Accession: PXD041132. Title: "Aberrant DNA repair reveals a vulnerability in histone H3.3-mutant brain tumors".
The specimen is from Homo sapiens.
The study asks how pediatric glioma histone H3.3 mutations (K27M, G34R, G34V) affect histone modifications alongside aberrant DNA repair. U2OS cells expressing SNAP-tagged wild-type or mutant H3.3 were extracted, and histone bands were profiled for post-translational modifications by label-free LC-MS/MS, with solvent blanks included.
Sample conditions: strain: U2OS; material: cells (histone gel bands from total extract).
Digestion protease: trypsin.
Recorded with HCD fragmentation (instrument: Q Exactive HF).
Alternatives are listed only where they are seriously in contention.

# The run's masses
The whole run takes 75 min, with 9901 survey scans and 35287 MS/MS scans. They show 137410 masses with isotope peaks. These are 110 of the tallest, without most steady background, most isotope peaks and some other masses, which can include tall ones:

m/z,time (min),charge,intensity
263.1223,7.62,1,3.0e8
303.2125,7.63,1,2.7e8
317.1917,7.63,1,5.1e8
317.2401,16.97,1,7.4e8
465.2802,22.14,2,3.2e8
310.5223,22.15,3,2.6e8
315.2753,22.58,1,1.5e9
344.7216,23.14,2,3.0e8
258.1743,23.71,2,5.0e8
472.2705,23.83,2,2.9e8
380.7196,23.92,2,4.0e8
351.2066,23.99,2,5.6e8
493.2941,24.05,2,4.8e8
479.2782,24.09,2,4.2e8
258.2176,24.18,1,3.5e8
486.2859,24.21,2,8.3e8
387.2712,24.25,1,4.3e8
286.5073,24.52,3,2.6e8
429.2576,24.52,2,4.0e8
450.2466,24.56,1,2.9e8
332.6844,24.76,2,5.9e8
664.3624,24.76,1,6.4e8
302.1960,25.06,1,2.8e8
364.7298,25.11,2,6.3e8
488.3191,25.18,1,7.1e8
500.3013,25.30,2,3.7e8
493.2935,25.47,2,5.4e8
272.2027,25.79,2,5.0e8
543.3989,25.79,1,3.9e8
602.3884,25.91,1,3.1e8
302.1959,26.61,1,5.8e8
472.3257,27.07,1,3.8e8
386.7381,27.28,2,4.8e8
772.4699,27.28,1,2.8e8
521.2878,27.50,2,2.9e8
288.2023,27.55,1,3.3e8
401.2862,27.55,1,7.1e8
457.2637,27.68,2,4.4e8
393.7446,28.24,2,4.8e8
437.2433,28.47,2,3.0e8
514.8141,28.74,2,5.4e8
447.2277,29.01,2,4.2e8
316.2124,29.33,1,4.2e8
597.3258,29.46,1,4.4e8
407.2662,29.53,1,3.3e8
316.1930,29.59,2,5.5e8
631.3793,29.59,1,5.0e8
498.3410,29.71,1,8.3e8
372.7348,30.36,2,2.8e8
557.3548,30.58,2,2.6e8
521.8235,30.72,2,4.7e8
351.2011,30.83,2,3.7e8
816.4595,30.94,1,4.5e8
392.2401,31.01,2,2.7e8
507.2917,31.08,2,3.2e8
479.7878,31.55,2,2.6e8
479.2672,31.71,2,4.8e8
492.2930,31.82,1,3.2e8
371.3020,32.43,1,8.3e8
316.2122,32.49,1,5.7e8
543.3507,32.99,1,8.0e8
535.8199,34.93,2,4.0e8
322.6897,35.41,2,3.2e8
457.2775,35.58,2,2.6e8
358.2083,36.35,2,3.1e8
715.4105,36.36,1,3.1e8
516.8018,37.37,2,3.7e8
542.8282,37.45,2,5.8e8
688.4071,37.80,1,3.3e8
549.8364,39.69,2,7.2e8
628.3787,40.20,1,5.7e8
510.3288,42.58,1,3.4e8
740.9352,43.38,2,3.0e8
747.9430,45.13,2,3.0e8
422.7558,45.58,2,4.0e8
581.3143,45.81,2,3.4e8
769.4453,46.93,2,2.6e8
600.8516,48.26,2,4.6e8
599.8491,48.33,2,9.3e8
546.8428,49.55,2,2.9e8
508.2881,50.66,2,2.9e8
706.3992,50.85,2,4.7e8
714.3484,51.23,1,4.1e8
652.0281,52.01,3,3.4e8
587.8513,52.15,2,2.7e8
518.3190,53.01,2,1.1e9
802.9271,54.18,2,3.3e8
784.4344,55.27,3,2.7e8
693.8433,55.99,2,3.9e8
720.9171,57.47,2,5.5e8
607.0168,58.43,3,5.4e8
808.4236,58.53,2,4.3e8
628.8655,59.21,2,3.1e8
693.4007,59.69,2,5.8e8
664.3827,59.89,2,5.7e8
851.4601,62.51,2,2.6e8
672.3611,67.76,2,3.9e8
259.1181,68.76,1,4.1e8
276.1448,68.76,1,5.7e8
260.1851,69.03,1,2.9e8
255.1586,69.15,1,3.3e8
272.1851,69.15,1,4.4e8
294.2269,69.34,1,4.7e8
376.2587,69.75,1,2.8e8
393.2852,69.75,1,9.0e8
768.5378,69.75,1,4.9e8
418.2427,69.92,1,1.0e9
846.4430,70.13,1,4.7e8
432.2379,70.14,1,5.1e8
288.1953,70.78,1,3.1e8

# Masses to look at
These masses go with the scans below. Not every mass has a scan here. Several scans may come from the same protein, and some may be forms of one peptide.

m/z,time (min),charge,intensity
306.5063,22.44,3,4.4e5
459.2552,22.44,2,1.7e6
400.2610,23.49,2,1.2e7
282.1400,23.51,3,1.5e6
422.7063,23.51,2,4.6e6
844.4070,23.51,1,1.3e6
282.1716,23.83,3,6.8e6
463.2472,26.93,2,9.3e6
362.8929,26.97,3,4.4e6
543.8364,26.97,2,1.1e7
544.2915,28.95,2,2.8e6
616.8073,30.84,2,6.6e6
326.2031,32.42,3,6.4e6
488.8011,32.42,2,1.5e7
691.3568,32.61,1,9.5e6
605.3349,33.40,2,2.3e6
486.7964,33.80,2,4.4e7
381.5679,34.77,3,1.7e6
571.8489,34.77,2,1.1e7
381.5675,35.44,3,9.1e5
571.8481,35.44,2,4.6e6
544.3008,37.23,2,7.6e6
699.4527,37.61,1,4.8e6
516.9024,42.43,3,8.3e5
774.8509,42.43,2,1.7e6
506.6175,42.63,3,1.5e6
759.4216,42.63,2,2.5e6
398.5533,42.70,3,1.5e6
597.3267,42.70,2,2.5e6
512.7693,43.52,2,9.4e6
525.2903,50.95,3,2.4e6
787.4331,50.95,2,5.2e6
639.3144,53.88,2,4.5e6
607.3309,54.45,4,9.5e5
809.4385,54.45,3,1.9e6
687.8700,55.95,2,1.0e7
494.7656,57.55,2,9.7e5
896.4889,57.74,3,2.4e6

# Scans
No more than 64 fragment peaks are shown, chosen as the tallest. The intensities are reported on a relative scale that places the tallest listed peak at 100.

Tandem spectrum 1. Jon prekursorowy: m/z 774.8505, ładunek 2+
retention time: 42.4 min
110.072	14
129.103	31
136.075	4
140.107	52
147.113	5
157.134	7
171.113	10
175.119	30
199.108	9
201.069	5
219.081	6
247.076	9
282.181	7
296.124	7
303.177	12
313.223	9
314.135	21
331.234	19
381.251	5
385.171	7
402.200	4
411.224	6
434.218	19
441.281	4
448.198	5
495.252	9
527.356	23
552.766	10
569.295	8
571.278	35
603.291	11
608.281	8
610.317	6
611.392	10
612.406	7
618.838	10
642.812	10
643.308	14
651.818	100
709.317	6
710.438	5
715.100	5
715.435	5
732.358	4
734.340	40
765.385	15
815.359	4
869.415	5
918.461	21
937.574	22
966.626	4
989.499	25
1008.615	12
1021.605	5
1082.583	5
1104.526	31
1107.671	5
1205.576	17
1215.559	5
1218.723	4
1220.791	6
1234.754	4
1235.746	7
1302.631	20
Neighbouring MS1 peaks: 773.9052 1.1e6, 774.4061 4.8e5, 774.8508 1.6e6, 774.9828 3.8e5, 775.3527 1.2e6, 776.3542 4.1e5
Putative peptide: MDPTDAK(prop)YHMQR
How sure: fairly high, 90%
Peaks accounted for: {"110.072": "Imm-H", "136.075": "Imm-Y", "171.113": "int(PT-CO)", "175.119": "y1", "199.108": "int(PT)", "219.081": "a2", "247.076": "b2", "296.124": "int(DPT-H2O)", "303.177": "y2", "314.135": "int(DPT)", "385.171": "int(PTDA)", "434.218": "y3", "495.252": "y7++", "552.766": "y8++", "569.295": "int(PTDAK(prop))", "571.278": "y4", "603.291": "y9++", "642.812": "y10-H2O++", "643.308": "y10-NH3++", "651.818": "y10++", "732.358": "int(PTDAK(prop)Y)", "734.340": "y5", "815.359": "b7", "918.461": "y6", "989.499": "y7", "1104.526": "y8", "1205.576": "y9", "1302.631": "y10"}

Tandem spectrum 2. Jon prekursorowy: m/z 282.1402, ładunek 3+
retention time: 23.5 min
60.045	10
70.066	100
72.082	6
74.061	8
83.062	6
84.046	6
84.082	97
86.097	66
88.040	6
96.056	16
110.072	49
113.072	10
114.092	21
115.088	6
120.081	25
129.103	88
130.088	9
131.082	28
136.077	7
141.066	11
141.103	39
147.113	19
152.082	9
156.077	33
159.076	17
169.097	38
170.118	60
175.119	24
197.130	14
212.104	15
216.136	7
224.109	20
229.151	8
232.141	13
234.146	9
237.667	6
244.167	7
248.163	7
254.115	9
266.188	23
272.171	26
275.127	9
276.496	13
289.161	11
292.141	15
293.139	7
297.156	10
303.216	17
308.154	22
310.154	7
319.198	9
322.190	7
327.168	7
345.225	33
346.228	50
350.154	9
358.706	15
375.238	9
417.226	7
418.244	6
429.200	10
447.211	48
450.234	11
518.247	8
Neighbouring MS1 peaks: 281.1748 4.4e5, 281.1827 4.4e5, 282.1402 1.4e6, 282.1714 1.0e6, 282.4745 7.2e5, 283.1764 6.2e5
Putative peptide: ASAPAPGHH
How sure: high, 99%
Peaks accounted for: {"60.045": "Imm-S", "70.066": "Imm-P", "110.072": "Imm-H", "131.082": "a2", "141.066": "b2-H2O", "156.077": "y1", "159.076": "b2", "212.104": "b3-H2O", "224.109": "y4++", "275.127": "y2-H2O", "292.141": "int(PGH)", "293.139": "y2", "308.154": "y6++", "327.168": "b4", "350.154": "y3", "429.200": "y4-H2O", "447.211": "y4", "518.247": "y5"}

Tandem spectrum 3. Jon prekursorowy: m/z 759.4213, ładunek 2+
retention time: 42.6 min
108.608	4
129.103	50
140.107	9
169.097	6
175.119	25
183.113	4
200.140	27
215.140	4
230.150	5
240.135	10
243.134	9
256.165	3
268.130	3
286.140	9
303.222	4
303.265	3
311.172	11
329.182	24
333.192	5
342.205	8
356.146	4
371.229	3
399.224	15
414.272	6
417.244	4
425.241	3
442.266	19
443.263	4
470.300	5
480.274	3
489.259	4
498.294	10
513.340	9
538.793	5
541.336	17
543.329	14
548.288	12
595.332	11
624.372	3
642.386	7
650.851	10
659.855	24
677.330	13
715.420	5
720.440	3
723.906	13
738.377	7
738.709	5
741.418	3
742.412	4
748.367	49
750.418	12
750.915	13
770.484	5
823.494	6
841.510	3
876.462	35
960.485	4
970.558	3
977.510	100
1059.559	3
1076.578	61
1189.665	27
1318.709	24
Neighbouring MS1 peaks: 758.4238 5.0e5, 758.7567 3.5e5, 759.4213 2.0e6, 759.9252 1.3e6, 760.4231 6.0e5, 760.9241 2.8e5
Putative peptide: AKELVTKAEMLER
How sure: high, 99%
Peaks accounted for: {"175.119": "y1", "183.113": "b2-NH3", "200.140": "b2", "215.140": "int(EL-CO)", "230.150": "int(TK)", "243.134": "int(EL)", "311.172": "b3-H2O", "329.182": "b3", "342.205": "int(ELV)", "371.229": "int(KEL)", "414.272": "a4", "417.244": "y3", "425.241": "b4-NH3", "442.266": "b4", "470.300": "int(KELV)", "489.259": "y8++", "513.340": "a5", "538.793": "y9++", "541.336": "b5", "548.288": "y4", "595.332": "y10++", "624.372": "b6-H2O", "642.386": "b6", "650.851": "y11-H2O++", "659.855": "y11++", "677.330": "y5", "723.906": "y12++", "748.367": "y6", "750.418": "precursor-H2O++", "750.915": "precursor-NH3++", "770.484": "b7", "841.510": "b8", "876.462": "y7", "960.485": "y8-NH3", "970.558": "b9", "977.510": "y8", "1059.559": "y9-NH3", "1076.578": "y9", "1189.665": "y10", "1318.709": "y11"}

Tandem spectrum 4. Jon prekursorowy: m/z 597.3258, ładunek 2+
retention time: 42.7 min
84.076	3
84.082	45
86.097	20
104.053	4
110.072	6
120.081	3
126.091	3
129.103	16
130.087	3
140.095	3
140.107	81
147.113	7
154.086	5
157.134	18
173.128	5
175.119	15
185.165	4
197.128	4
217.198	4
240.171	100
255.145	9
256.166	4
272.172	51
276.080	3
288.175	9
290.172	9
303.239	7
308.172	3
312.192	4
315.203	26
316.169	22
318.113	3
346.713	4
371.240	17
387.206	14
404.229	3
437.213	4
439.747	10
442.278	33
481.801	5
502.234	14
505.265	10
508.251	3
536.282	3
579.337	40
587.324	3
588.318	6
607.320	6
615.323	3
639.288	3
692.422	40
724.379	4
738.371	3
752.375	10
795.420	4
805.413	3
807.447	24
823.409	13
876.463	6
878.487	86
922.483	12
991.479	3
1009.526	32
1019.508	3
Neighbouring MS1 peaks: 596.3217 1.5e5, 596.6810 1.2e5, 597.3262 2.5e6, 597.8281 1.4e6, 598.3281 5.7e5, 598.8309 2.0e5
Putative peptide: K(prop)MADLHAVPR
How sure: fairly high, 90%
Peaks accounted for: {"86.097": "Imm-L/I", "104.053": "Imm-M", "110.072": "Imm-H", "157.134": "a1", "175.119": "y1", "197.128": "int(VP)", "255.145": "y2-NH3", "272.172": "y2", "288.175": "a2", "290.172": "y5++", "308.172": "int(HAV)", "316.169": "b2", "318.113": "int(MAD)", "346.713": "y6++", "371.240": "y3", "387.206": "b3", "404.229": "y7++", "437.213": "int(ADLH)", "439.747": "y8++", "442.278": "y4", "502.234": "b4", "505.265": "y9++", "579.337": "y5", "587.324": "a5", "588.318": "precursor-H2O++", "615.323": "b5", "692.422": "y6", "724.379": "a6", "752.375": "b6", "795.420": "a7", "807.447": "y7", "823.409": "b7", "878.487": "y8", "922.483": "b8", "1009.526": "y9"}

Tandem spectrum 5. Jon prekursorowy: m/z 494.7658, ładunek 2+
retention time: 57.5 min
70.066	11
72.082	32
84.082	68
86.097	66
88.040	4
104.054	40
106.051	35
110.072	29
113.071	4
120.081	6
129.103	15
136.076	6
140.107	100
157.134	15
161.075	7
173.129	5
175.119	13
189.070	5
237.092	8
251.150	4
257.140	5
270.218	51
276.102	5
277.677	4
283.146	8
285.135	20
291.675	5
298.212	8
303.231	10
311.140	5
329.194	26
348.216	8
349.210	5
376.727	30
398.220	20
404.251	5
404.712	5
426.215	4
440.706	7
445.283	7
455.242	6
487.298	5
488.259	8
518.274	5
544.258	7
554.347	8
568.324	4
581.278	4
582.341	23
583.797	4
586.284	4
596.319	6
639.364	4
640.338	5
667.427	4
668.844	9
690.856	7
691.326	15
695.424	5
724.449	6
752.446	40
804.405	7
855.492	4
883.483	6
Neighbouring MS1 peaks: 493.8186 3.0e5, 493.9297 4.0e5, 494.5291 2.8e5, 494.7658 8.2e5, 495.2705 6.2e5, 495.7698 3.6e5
Putative peptide: K(prop)LFHLGMS
How sure: fairly high, 90%
Peaks accounted for: {"86.097": "Imm-L/I", "88.040": "y1-H2O", "104.054": "Imm-M", "106.051": "y1", "110.072": "Imm-H", "120.081": "Imm-F", "157.134": "a1", "161.075": "int(GM-CO)", "189.070": "int(GM)", "237.092": "y2", "251.150": "int(HL)", "257.140": "int(FH-CO)", "270.218": "a2", "276.102": "y3-H2O", "285.135": "int(FH)", "291.675": "b4++", "298.212": "b2", "348.216": "b5++", "376.727": "b6++", "398.220": "int(LFH)", "445.283": "b3", "455.242": "int(FHLG)", "544.258": "y5", "554.347": "a4", "582.341": "b4", "667.427": "a5", "691.326": "y6", "695.424": "b5", "724.449": "a6", "752.446": "b6", "804.405": "y7", "855.492": "a7", "883.483": "b7"}

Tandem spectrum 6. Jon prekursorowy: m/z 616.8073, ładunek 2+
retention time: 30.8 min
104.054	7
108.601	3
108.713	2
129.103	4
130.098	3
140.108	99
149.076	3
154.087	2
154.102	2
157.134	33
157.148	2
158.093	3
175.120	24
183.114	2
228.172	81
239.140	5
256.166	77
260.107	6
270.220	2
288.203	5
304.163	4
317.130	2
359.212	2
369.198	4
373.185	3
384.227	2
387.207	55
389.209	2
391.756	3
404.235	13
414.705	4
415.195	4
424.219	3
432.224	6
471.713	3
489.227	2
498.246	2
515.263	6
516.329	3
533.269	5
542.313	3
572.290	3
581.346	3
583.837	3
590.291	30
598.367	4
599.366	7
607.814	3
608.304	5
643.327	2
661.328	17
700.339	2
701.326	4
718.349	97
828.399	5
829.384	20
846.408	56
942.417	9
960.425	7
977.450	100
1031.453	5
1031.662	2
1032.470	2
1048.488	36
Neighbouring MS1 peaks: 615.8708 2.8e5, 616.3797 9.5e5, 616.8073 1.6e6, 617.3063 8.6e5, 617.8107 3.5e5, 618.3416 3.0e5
Putative peptide: K(prop)AMQGAGTQER
How sure: medium, 80%
Close rivals: (prop)-KAMQGAGTQER (very low, 10%)
Peaks accounted for, assuming the first: {"104.054": "Imm-M", "157.134": "a1", "158.093": "y1-NH3", "175.120": "y1", "228.172": "a2", "239.140": "b2-NH3", "256.166": "b2", "260.107": "int(MQ)", "304.163": "y2", "317.130": "int(MQG)", "359.212": "a3", "369.198": "b3-H2O", "387.207": "b3", "414.705": "y8-H2O++", "415.195": "y3-NH3", "432.224": "y3", "489.227": "y9++", "515.263": "b4", "533.269": "y4", "572.290": "b5", "590.291": "y5", "643.327": "b6", "661.328": "y6", "701.326": "y7-NH3", "718.349": "y7", "828.399": "y8-H2O", "829.384": "y8-NH3", "846.408": "y8", "960.425": "y9-NH3", "977.450": "y9", "1031.453": "y10-NH3", "1048.488": "y10"}

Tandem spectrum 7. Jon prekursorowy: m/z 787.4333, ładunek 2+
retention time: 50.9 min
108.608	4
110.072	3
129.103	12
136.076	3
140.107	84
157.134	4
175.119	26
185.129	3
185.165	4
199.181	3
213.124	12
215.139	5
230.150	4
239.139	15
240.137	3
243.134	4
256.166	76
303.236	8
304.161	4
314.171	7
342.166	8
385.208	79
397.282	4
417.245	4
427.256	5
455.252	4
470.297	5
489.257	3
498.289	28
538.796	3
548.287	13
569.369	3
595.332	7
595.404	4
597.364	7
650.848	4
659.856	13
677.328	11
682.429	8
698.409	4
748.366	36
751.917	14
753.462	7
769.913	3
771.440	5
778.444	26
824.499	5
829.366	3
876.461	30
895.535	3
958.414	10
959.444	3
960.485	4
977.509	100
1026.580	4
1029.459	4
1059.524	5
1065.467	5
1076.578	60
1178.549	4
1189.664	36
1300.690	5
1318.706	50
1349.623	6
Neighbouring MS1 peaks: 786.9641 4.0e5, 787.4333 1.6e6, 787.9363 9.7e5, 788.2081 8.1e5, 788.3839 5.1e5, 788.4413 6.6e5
Relative to scan 3, the neutral mass is about 56.02 Da heavier. Recurring here: that scan's y8, y8++, y9, y9++, y10, y10++, y11 and y11++. Shifted by that mass: that scan's b2 to 256.166, b3 to 385.208, b4 to 498.289, b5 to 597.364, b6 to 698.409.
Putative peptide: AK(prop)ELVTKAEMLER
How sure: fairly high, 90%
Peaks accounted for: {"175.119": "y1", "215.139": "int(EL-CO)", "230.150": "int(TK)", "239.139": "b2-NH3", "243.134": "int(EL)", "256.166": "b2", "304.161": "y2", "314.171": "int(K(prop)E)", "385.208": "b3", "417.245": "y3", "427.256": "int(K(prop)EL)", "470.297": "a4", "489.257": "y8++", "498.289": "b4", "538.796": "y9++", "548.287": "y4", "569.369": "a5", "595.332": "y10++", "597.364": "b5", "650.848": "y11-H2O++", "659.856": "y11++", "677.328": "y5", "698.409": "b6", "748.366": "y6", "751.917": "y12++", "876.461": "y7", "960.485": "y8-NH3", "977.509": "y8", "1026.580": "b9", "1076.578": "y9", "1189.664": "y10", "1300.690": "y11-H2O", "1318.706": "y11"}

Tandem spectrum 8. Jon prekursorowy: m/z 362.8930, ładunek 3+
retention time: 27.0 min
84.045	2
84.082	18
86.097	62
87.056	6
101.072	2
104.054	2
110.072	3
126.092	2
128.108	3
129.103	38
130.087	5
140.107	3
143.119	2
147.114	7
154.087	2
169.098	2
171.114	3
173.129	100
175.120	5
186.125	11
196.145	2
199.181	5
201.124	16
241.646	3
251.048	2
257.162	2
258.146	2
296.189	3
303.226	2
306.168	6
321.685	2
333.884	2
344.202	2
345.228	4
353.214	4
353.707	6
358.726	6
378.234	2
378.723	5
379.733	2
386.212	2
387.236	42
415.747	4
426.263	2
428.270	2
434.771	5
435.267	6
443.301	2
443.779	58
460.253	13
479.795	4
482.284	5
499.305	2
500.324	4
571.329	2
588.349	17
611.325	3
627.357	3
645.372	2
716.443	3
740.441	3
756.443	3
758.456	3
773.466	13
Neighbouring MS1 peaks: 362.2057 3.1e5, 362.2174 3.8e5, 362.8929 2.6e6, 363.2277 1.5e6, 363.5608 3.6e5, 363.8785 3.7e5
Putative peptide: SLIGKKGQQK
How sure: high, 99%
Peaks accounted for: {"84.045": "Imm-Q-NH3", "84.082": "Imm-K-NH3", "86.097": "Imm-L/I", "101.072": "Imm-Q", "129.103": "y1-H2O", "130.087": "y1-NH3", "143.119": "int(IG-CO)", "147.114": "y1", "171.114": "int(IG)", "173.129": "a2", "186.125": "int(GK)", "201.124": "b2", "257.162": "y2-H2O", "258.146": "y2-NH3", "296.189": "y8+++", "333.884": "y9+++", "358.726": "y6++", "378.723": "y7-NH3++", "387.236": "y7++", "435.267": "y8-NH3++", "443.779": "y8++", "460.253": "y4", "500.324": "y9++", "588.349": "y5", "716.443": "y6", "756.443": "y7-NH3", "773.466": "y7"}

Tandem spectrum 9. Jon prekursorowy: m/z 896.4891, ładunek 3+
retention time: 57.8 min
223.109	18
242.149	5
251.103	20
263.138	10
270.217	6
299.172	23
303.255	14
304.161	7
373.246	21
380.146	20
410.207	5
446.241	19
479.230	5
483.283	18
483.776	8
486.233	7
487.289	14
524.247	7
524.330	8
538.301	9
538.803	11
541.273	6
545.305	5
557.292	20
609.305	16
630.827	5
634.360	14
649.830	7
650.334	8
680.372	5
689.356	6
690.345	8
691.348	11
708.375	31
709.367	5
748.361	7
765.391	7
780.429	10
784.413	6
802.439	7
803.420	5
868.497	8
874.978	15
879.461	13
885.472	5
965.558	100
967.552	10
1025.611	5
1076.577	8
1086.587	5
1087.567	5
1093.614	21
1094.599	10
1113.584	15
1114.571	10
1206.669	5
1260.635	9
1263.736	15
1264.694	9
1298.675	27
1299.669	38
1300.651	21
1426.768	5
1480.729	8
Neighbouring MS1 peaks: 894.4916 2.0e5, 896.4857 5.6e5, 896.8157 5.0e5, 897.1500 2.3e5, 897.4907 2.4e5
Putative peptide: K(prop)LKDDQTLDFYGIQPGSTVHVLR with an M+1 precursor
How sure: very low, 35%
Close rivals: anything else (medium, 65%)
Peaks accounted for: {"270.217": "a2", "299.172": "int(GIQ)", "483.283": "y9++", "524.330": "y4", "538.301": "y10-H2O++", "538.803": "y10-NH3++", "557.292": "b9++", "630.827": "b10++", "784.413": "b6", "868.497": "y8", "885.472": "b7", "965.558": "y9", "1076.577": "y10-NH3", "1093.614": "y10", "1113.584": "b9", "1260.635": "b10", "1263.736": "y12", "1426.768": "y13", "1480.729": "b12"}

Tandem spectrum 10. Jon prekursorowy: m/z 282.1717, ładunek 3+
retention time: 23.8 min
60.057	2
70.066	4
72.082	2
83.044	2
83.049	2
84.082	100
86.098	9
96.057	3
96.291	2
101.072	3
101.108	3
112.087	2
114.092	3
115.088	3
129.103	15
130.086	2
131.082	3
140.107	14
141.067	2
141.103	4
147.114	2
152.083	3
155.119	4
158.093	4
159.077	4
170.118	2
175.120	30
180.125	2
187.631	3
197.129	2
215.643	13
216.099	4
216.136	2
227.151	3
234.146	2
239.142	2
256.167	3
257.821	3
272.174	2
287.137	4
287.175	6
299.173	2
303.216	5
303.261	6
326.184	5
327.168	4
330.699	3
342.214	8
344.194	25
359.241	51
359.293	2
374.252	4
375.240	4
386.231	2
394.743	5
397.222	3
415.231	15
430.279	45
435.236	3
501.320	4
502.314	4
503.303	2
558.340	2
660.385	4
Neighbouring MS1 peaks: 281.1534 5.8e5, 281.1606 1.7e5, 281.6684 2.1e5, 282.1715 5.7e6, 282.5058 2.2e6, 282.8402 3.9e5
Putative peptide: unassigned

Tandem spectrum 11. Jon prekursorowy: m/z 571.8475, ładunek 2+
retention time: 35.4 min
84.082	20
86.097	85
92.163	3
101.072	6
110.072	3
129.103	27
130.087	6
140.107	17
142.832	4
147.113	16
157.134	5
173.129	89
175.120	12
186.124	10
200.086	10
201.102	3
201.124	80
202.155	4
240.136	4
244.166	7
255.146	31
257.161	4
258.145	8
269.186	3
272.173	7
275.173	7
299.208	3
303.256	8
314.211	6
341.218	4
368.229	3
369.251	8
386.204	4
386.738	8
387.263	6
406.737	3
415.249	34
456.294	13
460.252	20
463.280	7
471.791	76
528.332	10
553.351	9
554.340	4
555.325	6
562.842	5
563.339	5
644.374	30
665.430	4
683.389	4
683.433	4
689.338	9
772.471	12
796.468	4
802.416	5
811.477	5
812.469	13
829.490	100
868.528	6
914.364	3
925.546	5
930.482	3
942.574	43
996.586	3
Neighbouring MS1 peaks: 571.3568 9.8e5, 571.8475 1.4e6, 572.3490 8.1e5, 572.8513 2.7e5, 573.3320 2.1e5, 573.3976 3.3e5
Against scan 8, the neutral mass is about 56.02 Da heavier. Shared peaks include scan 8's b2, y1 and y4. Moved by the same mass, divided by the ion's charge: scan 8's y5 to 644.374, y6 to 772.471, y6++ to 386.738, y7 to 829.490, y7++ to 415.249.
Putative peptide: SLIGKK(prop)GQQK
How sure: fairly high, 90%
Peaks accounted for: {"84.082": "Imm-K-NH3", "86.097": "Imm-L/I", "101.072": "Imm-Q", "129.103": "y1-H2O", "130.087": "y1-NH3", "147.113": "y1", "173.129": "a2", "186.124": "int(GK)", "201.124": "b2", "257.161": "y2-H2O", "258.145": "y2-NH3", "275.173": "y2", "299.208": "int(IGK)", "314.211": "b3", "386.204": "y3-NH3", "386.738": "y6++", "406.737": "y7-NH3++", "415.249": "y7++", "460.252": "y4", "463.280": "y8-NH3++", "471.791": "y8++", "528.332": "y9++", "562.842": "precursor-H2O++", "563.339": "precursor-NH3++", "644.374": "y5", "665.430": "b6-H2O", "772.471": "y6", "812.469": "y7-NH3", "829.490": "y7", "868.528": "b8", "925.546": "y8-NH3", "942.574": "y8", "996.586": "b9"}

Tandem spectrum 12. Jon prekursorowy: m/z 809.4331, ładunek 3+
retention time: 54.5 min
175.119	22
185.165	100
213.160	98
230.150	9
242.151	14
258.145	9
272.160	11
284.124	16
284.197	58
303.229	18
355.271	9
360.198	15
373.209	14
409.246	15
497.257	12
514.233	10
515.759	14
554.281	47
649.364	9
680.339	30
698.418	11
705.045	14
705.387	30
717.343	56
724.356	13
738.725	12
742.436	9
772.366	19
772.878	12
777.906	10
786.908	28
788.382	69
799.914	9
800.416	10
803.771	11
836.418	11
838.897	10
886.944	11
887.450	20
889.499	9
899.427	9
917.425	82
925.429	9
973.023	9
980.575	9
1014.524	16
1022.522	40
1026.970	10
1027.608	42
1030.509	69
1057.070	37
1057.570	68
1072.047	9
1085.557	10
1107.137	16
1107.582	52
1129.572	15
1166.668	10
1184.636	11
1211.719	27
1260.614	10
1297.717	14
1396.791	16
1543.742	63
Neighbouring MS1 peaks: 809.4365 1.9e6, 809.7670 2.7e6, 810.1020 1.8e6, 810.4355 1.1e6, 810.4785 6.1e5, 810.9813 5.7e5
Putative peptide: LVAVSK(prop)TKPADMVIEAYGHGQR
How sure: fairly high, 90%
Peaks accounted for: {"175.119": "y1", "185.165": "a2", "213.160": "b2", "230.150": "int(TK)", "258.145": "int(AVS)", "272.160": "int(SK(prop))", "284.124": "int(PAD)", "284.197": "b3", "360.198": "y3", "373.209": "int(SK(prop)T)", "497.257": "y4", "514.233": "int(PADMV)", "515.759": "y9++", "554.281": "y5", "649.364": "b12++", "717.343": "y6", "772.366": "y14++", "788.382": "y7", "836.418": "y15++", "886.944": "y16++", "887.450": "y16++ isotope", "917.425": "y8", "1022.522": "y18++", "1030.509": "y9", "1072.047": "y19++", "1107.582": "y20++", "1129.572": "y10", "1166.668": "b11", "1260.614": "y11", "1297.717": "b12", "1396.791": "b13", "1543.742": "y14"}

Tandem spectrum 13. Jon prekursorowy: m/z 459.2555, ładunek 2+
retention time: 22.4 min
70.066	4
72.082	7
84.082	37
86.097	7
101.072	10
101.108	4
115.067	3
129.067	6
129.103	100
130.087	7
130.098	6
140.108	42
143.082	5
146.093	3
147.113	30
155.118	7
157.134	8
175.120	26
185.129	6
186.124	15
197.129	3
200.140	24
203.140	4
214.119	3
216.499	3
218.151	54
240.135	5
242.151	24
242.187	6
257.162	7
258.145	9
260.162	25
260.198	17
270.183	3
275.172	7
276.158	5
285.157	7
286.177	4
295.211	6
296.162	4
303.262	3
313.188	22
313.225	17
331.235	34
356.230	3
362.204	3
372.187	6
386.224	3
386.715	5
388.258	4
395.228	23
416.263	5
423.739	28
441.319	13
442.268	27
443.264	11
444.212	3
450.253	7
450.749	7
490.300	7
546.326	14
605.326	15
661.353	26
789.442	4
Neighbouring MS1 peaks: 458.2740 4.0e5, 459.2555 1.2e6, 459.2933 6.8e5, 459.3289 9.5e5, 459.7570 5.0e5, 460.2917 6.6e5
Putative peptide: AGKDSGK(prop)AK
How sure: fairly high, 85%
Close rivals: anything else (very low, 15%)
Peaks accounted for: {"84.082": "Imm-K-NH3", "101.072": "a2", "101.108": "Imm-K", "129.067": "b2", "129.103": "y1-H2O", "130.087": "y1-NH3", "147.113": "y1", "200.140": "y2-H2O", "218.151": "y2", "240.135": "b3-NH3", "257.162": "b3", "313.188": "int(GK(prop)A)", "372.187": "b4", "386.224": "y7-H2O++", "386.715": "y7-NH3++", "395.228": "y7++", "423.739": "y8++", "442.268": "y4-NH3", "444.212": "int(DSGK(prop))", "450.253": "precursor-H2O++", "450.749": "precursor-NH3++", "546.326": "y5", "661.353": "y6", "789.442": "y7"}

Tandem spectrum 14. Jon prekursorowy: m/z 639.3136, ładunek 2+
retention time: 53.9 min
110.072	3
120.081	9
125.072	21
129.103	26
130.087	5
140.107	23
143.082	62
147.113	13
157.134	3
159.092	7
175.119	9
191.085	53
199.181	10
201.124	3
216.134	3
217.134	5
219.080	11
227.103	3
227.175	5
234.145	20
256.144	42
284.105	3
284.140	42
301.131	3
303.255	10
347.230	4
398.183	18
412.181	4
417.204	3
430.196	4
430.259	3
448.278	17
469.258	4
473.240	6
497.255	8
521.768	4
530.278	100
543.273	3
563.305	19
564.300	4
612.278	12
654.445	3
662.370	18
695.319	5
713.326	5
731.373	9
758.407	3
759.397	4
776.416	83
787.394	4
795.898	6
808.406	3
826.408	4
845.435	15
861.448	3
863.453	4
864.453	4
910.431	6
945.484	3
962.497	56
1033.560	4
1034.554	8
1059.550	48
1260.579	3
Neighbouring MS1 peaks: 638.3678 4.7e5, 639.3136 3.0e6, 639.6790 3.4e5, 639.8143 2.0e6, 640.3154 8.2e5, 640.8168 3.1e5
Putative peptide: SMPWNVDTLSK
How sure: high, 99%
Peaks accounted for: {"129.103": "y1-H2O", "130.087": "y1-NH3", "147.113": "y1", "159.092": "Imm-W", "191.085": "a2", "201.124": "int(LS)", "216.134": "y2-H2O", "219.080": "b2", "234.145": "y2", "256.144": "int(PW-CO)", "284.140": "int(PW)", "301.131": "int(WN)", "347.230": "y3", "398.183": "int(PWN)", "430.196": "int(NVDT)", "448.278": "y4", "473.240": "y8-NH3++", "497.255": "int(PWNV)", "521.768": "y9-NH3++", "530.278": "y9++", "563.305": "y5", "612.278": "int(PWNVD)", "662.370": "y6", "713.326": "int(PWNVDT)", "758.407": "y7-H2O", "759.397": "y7-NH3", "776.416": "y7", "962.497": "y8", "1059.550": "y9"}

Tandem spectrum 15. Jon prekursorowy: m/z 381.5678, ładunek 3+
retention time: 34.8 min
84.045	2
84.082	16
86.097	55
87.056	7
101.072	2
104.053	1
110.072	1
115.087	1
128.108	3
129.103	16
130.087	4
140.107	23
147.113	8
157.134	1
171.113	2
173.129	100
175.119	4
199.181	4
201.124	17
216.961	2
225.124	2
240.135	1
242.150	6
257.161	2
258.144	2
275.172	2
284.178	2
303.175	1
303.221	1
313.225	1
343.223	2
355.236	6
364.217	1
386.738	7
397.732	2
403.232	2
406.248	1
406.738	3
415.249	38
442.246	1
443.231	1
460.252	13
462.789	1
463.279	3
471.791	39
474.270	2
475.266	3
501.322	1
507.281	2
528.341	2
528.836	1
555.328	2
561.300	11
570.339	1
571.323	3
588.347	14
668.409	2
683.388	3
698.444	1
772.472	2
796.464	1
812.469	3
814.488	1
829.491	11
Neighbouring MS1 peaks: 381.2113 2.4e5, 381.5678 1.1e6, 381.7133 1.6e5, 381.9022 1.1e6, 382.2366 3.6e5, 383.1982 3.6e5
Same neutral mass as scan 11, at another charge. A modification may sit on another residue here, which would move the fragments between the two sites. The peaks in common include scan 11's y1, y2, y4, y6, y6++, y7, y7++ and y8++.
Putative peptide: SLIGK(prop)KGQQK
How sure: fairly high, 90%
Peaks accounted for: {"84.045": "Imm-Q-NH3", "84.082": "Imm-K-NH3", "86.097": "Imm-L/I", "101.072": "Imm-Q", "129.103": "y1-H2O", "130.087": "y1-NH3", "147.113": "y1", "171.113": "int(IG)", "173.129": "a2", "201.124": "b2", "242.150": "int(GK(prop))", "257.161": "y2-H2O", "258.144": "y2-NH3", "275.172": "y2", "313.225": "int(K(prop)K)", "355.236": "int(IGK(prop))", "386.738": "y6++", "403.232": "y3", "406.738": "y7-NH3++", "415.249": "y7++", "442.246": "y4-H2O", "443.231": "y4-NH3", "460.252": "y4", "463.279": "y8-NH3++", "471.791": "y8++", "571.323": "y5-NH3", "588.347": "y5", "772.472": "y6", "812.469": "y7-NH3", "829.491": "y7"}

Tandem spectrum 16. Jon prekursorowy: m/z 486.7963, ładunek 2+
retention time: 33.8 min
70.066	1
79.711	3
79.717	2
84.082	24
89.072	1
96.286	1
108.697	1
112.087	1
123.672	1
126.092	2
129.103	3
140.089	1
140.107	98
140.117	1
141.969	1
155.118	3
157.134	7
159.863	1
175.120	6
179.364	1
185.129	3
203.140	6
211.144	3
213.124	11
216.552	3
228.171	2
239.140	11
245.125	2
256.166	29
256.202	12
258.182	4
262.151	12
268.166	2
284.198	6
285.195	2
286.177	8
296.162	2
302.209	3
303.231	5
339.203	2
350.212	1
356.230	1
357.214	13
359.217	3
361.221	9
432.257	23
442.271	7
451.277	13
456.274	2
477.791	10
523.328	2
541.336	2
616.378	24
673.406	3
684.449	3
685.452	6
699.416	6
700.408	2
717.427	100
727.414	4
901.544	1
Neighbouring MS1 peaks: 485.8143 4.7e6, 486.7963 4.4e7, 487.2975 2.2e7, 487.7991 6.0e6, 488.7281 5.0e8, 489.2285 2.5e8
Putative peptide: AK(prop)TK(prop)AVSR
How sure: fairly high, 90%
Peaks accounted for: {"112.087": "Imm-R-NH3", "175.120": "y1", "228.171": "a2", "239.140": "b2-NH3", "245.125": "y2-NH3", "256.166": "b2", "258.182": "int(K(prop)T-CO)", "262.151": "y2", "268.166": "int(K(prop)T-H2O)", "286.177": "int(K(prop)T)", "339.203": "b3-H2O", "350.212": "y6-H2O++", "357.214": "b3", "359.217": "y6++", "361.221": "y3", "432.257": "y4", "442.271": "y7-H2O++", "451.277": "y7++", "477.791": "precursor-H2O++", "523.328": "b4-H2O", "541.336": "b4", "616.378": "y5", "699.416": "y6-H2O", "717.427": "y6", "901.544": "y7"}

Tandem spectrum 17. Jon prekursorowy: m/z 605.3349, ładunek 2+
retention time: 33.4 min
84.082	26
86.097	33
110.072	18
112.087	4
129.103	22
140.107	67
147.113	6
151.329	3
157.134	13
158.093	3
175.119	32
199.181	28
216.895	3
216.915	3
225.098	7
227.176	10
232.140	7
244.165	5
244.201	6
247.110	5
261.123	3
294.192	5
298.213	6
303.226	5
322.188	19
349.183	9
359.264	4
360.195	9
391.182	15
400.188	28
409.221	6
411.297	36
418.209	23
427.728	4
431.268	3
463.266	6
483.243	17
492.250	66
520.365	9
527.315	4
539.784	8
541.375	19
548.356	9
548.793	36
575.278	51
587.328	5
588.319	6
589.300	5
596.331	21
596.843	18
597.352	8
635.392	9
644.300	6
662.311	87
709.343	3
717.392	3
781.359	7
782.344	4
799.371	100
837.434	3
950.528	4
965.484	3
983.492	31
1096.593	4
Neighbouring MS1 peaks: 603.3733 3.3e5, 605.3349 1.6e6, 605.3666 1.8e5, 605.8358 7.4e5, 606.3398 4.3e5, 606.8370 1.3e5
Putative peptide: ILK(prop)HSPESSR
How sure: fairly high, 90%
Peaks accounted for: {"86.097": "Imm-L/I", "110.072": "Imm-H", "112.087": "Imm-R-NH3", "158.093": "y1-NH3", "175.119": "y1", "199.181": "a2", "225.098": "int(HS)", "227.176": "b2", "294.192": "int(K(prop)H-CO)", "298.213": "int(LK(prop))", "322.188": "int(K(prop)H)", "349.183": "y3", "391.182": "y7-H2O++", "400.188": "y7++", "409.221": "int(K(prop)HS)", "411.297": "b3", "483.243": "y8-H2O++", "492.250": "y8++", "520.365": "a4", "539.784": "y9-H2O++", "548.356": "b4", "548.793": "y9++", "575.278": "y5", "596.331": "precursor-H2O++", "635.392": "b5", "644.300": "y6-H2O", "662.311": "y6", "781.359": "y7-H2O", "782.344": "y7-NH3", "799.371": "y7", "965.484": "y8-H2O", "983.492": "y8"}

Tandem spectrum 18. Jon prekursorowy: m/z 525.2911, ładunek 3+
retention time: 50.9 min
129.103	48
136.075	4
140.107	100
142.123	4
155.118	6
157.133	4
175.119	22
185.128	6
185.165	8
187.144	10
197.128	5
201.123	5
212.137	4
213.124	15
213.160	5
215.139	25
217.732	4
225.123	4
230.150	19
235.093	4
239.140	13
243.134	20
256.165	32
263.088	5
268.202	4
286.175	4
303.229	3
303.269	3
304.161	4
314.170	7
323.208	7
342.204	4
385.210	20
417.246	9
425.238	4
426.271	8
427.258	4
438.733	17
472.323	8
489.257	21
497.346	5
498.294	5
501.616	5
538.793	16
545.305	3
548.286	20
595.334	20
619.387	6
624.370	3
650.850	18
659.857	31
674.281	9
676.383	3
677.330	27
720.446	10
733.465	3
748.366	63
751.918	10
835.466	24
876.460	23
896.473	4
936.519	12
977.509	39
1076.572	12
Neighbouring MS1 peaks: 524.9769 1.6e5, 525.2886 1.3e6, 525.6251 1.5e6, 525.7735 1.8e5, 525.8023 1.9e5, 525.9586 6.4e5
Same neutral mass as scan 7, in a different charge state and at about the same time. Shared peaks include that scan's y7, y8, y8++, y9, y9++, y10++, y11++ and y12++.
Putative peptide: AK(prop)ELVTKAEMLER
How sure: fairly high, 90%
Peaks accounted for: {"175.119": "y1", "185.165": "int(LV-CO)", "201.123": "int(VT)", "212.137": "int(TK-H2O)", "213.160": "int(LV)", "215.139": "int(EL-CO)", "225.123": "int(EL-H2O)", "230.150": "int(TK)", "239.140": "b2-NH3", "243.134": "int(EL)", "256.165": "b2", "286.175": "int(K(prop)E-CO)", "304.161": "y2", "314.170": "int(K(prop)E)", "342.204": "int(ELV)", "385.210": "b3", "417.246": "y3", "427.258": "int(K(prop)EL)", "438.733": "y7++", "489.257": "y8++", "498.294": "b4", "501.616": "y12+++", "538.793": "y9++", "548.286": "y4", "595.334": "y10++", "650.850": "y11-H2O++", "659.857": "y11++", "677.330": "y5", "748.366": "y6", "751.918": "y12++", "876.460": "y7", "977.509": "y8", "1076.572": "y9"}

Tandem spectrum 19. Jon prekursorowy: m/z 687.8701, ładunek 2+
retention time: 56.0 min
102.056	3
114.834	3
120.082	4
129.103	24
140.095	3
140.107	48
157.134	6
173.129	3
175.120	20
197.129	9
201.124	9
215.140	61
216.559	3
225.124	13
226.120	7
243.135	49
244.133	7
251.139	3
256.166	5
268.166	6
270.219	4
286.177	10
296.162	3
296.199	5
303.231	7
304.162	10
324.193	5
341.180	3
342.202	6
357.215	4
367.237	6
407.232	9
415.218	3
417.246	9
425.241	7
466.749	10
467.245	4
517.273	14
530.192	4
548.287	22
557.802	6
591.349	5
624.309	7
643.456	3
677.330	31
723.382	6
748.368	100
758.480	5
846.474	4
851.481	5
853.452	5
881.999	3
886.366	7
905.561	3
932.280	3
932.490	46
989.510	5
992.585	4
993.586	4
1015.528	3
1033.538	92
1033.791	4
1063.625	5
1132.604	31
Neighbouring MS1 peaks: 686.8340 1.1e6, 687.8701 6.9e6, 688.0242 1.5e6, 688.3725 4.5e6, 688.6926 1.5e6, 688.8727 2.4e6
Against scan 18, this peptide measures about 199.13 Da lighter. The peaks in common include that scan's y1, y2, y3, y4, y5 and y6.
Putative peptide: ELVTK(prop)AEMLER
How sure: fairly high, 90%
Peaks accounted for: {"102.056": "a1", "173.129": "int(VT-CO)", "175.120": "y1", "201.124": "int(VT)", "215.140": "a2", "225.124": "b2-H2O", "243.135": "b2", "256.166": "int(K(prop)A)", "268.166": "int(TK(prop)-H2O)", "286.177": "int(TK(prop))", "304.162": "y2", "324.193": "b3-H2O", "342.202": "b3", "357.215": "int(TK(prop)A)", "417.246": "y3", "425.241": "b4-H2O", "466.749": "y7++", "517.273": "y8++", "548.287": "y4", "557.802": "y9-H2O++", "677.330": "y5", "748.368": "y6", "932.490": "y7", "1015.528": "y8-H2O", "1033.538": "y8", "1132.604": "y9"}

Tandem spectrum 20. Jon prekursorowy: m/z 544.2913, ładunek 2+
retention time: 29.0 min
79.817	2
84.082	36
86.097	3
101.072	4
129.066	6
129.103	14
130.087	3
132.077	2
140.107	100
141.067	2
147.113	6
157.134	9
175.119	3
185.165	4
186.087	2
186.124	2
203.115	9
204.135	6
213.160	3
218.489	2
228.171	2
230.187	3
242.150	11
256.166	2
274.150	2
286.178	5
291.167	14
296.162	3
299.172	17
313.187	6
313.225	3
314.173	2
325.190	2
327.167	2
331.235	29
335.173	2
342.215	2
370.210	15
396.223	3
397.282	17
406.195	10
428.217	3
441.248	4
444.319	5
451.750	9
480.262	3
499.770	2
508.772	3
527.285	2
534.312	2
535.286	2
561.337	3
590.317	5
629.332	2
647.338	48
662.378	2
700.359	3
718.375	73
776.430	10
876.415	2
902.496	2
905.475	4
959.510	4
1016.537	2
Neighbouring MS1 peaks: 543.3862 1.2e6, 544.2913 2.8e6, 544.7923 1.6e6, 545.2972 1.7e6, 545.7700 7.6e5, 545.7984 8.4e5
Putative peptide: AGGK(prop)AGK(prop)DSGK
How sure: fairly high, 90%
Peaks accounted for: {"84.082": "Imm-K-NH3", "101.072": "a2", "129.066": "b2", "129.103": "y1-H2O", "130.087": "y1-NH3", "147.113": "y1", "186.087": "b3", "186.124": "y2-H2O", "204.135": "y2", "228.171": "int(K(prop)A-CO)", "242.150": "int(GK(prop))", "256.166": "int(K(prop)A)", "291.167": "y3", "299.172": "int(GGK(prop))", "313.187": "int(GK(prop)A)", "342.215": "a4", "370.210": "b4", "406.195": "y4", "428.217": "int(AGK(prop)D)", "441.248": "b5", "451.750": "y8++", "480.262": "y9++", "499.770": "y10-H2O++", "508.772": "y10++", "535.286": "precursor-H2O++", "590.317": "y5", "629.332": "y6-H2O", "647.338": "y6", "700.359": "y7-H2O", "718.375": "y7", "902.496": "y8", "959.510": "y9", "1016.537": "y10"}

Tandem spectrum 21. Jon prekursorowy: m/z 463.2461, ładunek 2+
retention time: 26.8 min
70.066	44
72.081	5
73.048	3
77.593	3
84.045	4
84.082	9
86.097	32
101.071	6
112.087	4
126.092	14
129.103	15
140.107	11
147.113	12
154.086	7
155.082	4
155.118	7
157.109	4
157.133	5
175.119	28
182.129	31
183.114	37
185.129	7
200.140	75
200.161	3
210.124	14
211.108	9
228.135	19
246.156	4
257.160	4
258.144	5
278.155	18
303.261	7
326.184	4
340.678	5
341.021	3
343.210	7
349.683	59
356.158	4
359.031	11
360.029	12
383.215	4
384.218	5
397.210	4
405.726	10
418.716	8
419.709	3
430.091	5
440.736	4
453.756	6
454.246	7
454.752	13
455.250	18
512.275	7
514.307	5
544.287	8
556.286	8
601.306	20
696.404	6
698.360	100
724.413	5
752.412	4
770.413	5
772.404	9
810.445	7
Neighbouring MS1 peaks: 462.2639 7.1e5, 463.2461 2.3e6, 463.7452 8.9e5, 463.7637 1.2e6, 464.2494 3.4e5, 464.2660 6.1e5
Putative peptide: QVPGSNPAR
How sure: high, 99%
Peaks accounted for: {"70.066": "Imm-P", "72.081": "Imm-V", "84.045": "Imm-Q-NH3", "101.071": "a1", "112.087": "Imm-R-NH3", "155.082": "int(PG)", "157.109": "y1-H2O", "175.119": "y1", "200.140": "a2", "210.124": "b2-H2O", "211.108": "b2-NH3", "228.135": "b2", "246.156": "y2", "326.184": "y3-NH3", "340.678": "y7-H2O++", "343.210": "y3", "349.683": "y7++", "356.158": "int(PGSN)", "454.246": "precursor-H2O++", "544.287": "y5", "601.306": "y6", "698.360": "y7"}

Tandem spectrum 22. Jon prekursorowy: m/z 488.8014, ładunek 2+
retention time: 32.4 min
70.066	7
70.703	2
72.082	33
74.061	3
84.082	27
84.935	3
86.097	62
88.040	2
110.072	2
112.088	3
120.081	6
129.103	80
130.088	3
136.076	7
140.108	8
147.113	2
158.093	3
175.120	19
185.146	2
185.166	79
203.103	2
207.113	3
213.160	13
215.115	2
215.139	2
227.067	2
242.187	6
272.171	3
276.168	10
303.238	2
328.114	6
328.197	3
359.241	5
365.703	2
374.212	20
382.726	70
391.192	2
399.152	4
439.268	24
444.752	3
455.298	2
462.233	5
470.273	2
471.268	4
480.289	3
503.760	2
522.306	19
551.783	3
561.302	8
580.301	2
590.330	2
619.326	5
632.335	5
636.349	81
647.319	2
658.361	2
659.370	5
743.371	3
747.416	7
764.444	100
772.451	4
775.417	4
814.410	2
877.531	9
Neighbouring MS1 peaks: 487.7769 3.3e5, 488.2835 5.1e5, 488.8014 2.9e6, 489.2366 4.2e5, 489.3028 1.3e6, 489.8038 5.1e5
Putative peptide: VIKNYK(prop)R
How sure: fairly high, 90%
Peaks accounted for: {"72.082": "Imm-V", "84.082": "Imm-K-NH3", "86.097": "Imm-L/I", "112.088": "Imm-R-NH3", "136.076": "Imm-Y", "158.093": "y1-NH3", "175.120": "y1", "185.166": "a2", "213.160": "b2", "242.187": "int(IK)", "359.241": "y2", "374.212": "y5-NH3++", "382.726": "y5++", "439.268": "y6++", "455.298": "b4", "462.233": "int(NYK(prop))", "480.289": "precursor-NH3++", "522.306": "y3", "590.330": "int(KNYK(prop))", "619.326": "y4-NH3", "636.349": "y4", "747.416": "y5-NH3", "764.444": "y5", "877.531": "y6"}

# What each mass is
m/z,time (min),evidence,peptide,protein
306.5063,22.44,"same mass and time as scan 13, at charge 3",AGKDSGK(prop)AK,H2AZ1 (or a close relative)
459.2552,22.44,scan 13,AGKDSGK(prop)AK,H2AZ1 (or a close relative)
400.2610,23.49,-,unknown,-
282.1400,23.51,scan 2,ASAPAPGHH,ATP5MJ
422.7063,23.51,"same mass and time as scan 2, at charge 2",ASAPAPGHH,ATP5MJ
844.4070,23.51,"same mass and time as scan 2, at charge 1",ASAPAPGHH,ATP5MJ
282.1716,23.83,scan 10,unknown,-
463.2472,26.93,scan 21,QVPGSNPAR,MAGEA4
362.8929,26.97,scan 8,SLIGKKGQQK,H2AZ1 (or a close relative)
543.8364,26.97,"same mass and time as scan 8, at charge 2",SLIGKKGQQK,H2AZ1 (or a close relative)
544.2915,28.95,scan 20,AGGK(prop)AGK(prop)DSGK,H2AZ1 (or a close relative)
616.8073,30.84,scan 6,K(prop)AMQGAGTQER (site uncertain),ANXA7
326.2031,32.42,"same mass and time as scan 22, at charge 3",VIKNYK(prop)R,MAGEA4 (or a close relative)
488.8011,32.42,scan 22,VIKNYK(prop)R,MAGEA4 (or a close relative)
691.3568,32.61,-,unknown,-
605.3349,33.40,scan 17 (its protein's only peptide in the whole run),ILK(prop)HSPESSR,GLIPR2 (rests on one peptide)
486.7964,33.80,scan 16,AK(prop)TK(prop)AVSR,H2AZ1
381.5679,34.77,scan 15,SLIGK(prop)KGQQK,H2AZ1 (or a close relative)
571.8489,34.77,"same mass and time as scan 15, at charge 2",SLIGK(prop)KGQQK,H2AZ1 (or a close relative)
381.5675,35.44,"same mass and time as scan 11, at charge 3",SLIGKK(prop)GQQK,H2AZ1 (or a close relative)
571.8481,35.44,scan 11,SLIGKK(prop)GQQK,H2AZ1 (or a close relative)
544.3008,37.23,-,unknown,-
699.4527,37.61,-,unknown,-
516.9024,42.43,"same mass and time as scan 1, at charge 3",MDPTDAK(prop)YHMQR,CDC37
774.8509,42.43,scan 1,MDPTDAK(prop)YHMQR,CDC37
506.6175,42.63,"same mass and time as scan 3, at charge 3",AKELVTKAEMLER,MAGEA4
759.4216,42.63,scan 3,AKELVTKAEMLER,MAGEA4
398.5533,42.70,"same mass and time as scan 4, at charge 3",K(prop)MADLHAVPR,DPYSL3
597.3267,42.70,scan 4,K(prop)MADLHAVPR,DPYSL3
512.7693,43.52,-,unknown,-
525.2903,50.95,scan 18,AK(prop)ELVTKAEMLER,MAGEA4
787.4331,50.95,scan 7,AK(prop)ELVTKAEMLER,MAGEA4
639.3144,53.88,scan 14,SMPWNVDTLSK,CDC37
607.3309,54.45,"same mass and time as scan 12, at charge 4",LVAVSK(prop)TKPADMVIEAYGHGQR,PLPBP
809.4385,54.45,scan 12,LVAVSK(prop)TKPADMVIEAYGHGQR,PLPBP
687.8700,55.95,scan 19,ELVTK(prop)AEMLER,MAGEA4
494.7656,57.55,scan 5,K(prop)LFHLGMS,SQOR
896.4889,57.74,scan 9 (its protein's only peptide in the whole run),K(prop)LKDDQTLDFYGIQPGSTVHVLR with an M+1 precursor (only a guess),"UBL7, if the peptide is right (rests on one peptide)"

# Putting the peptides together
- Scans 1 and 14: 2 peptides of Hsp90 co-chaperone Cdc37 (CDC37, Q16543). These scans cover residues 111-121 and 324-335 of its 378 residues.
- Scans 3, 7, 18, 19, 21 and 22: 4 peptides of Melanoma-associated antigen 4 (MAGEA4, P43358). These scans cover residues 127-146 and 261-269 of its 317 residues. 1 of the peptides could also come from a close relative.
- Scans 8, 11, 13, 15, 16 and 20: 4 peptides of Histone H2A.Z (H2AZ1, P0C0S5). These scans cover residues 2-20 and 117-126 of its 128 residues. 3 of the peptides could also come from a close relative.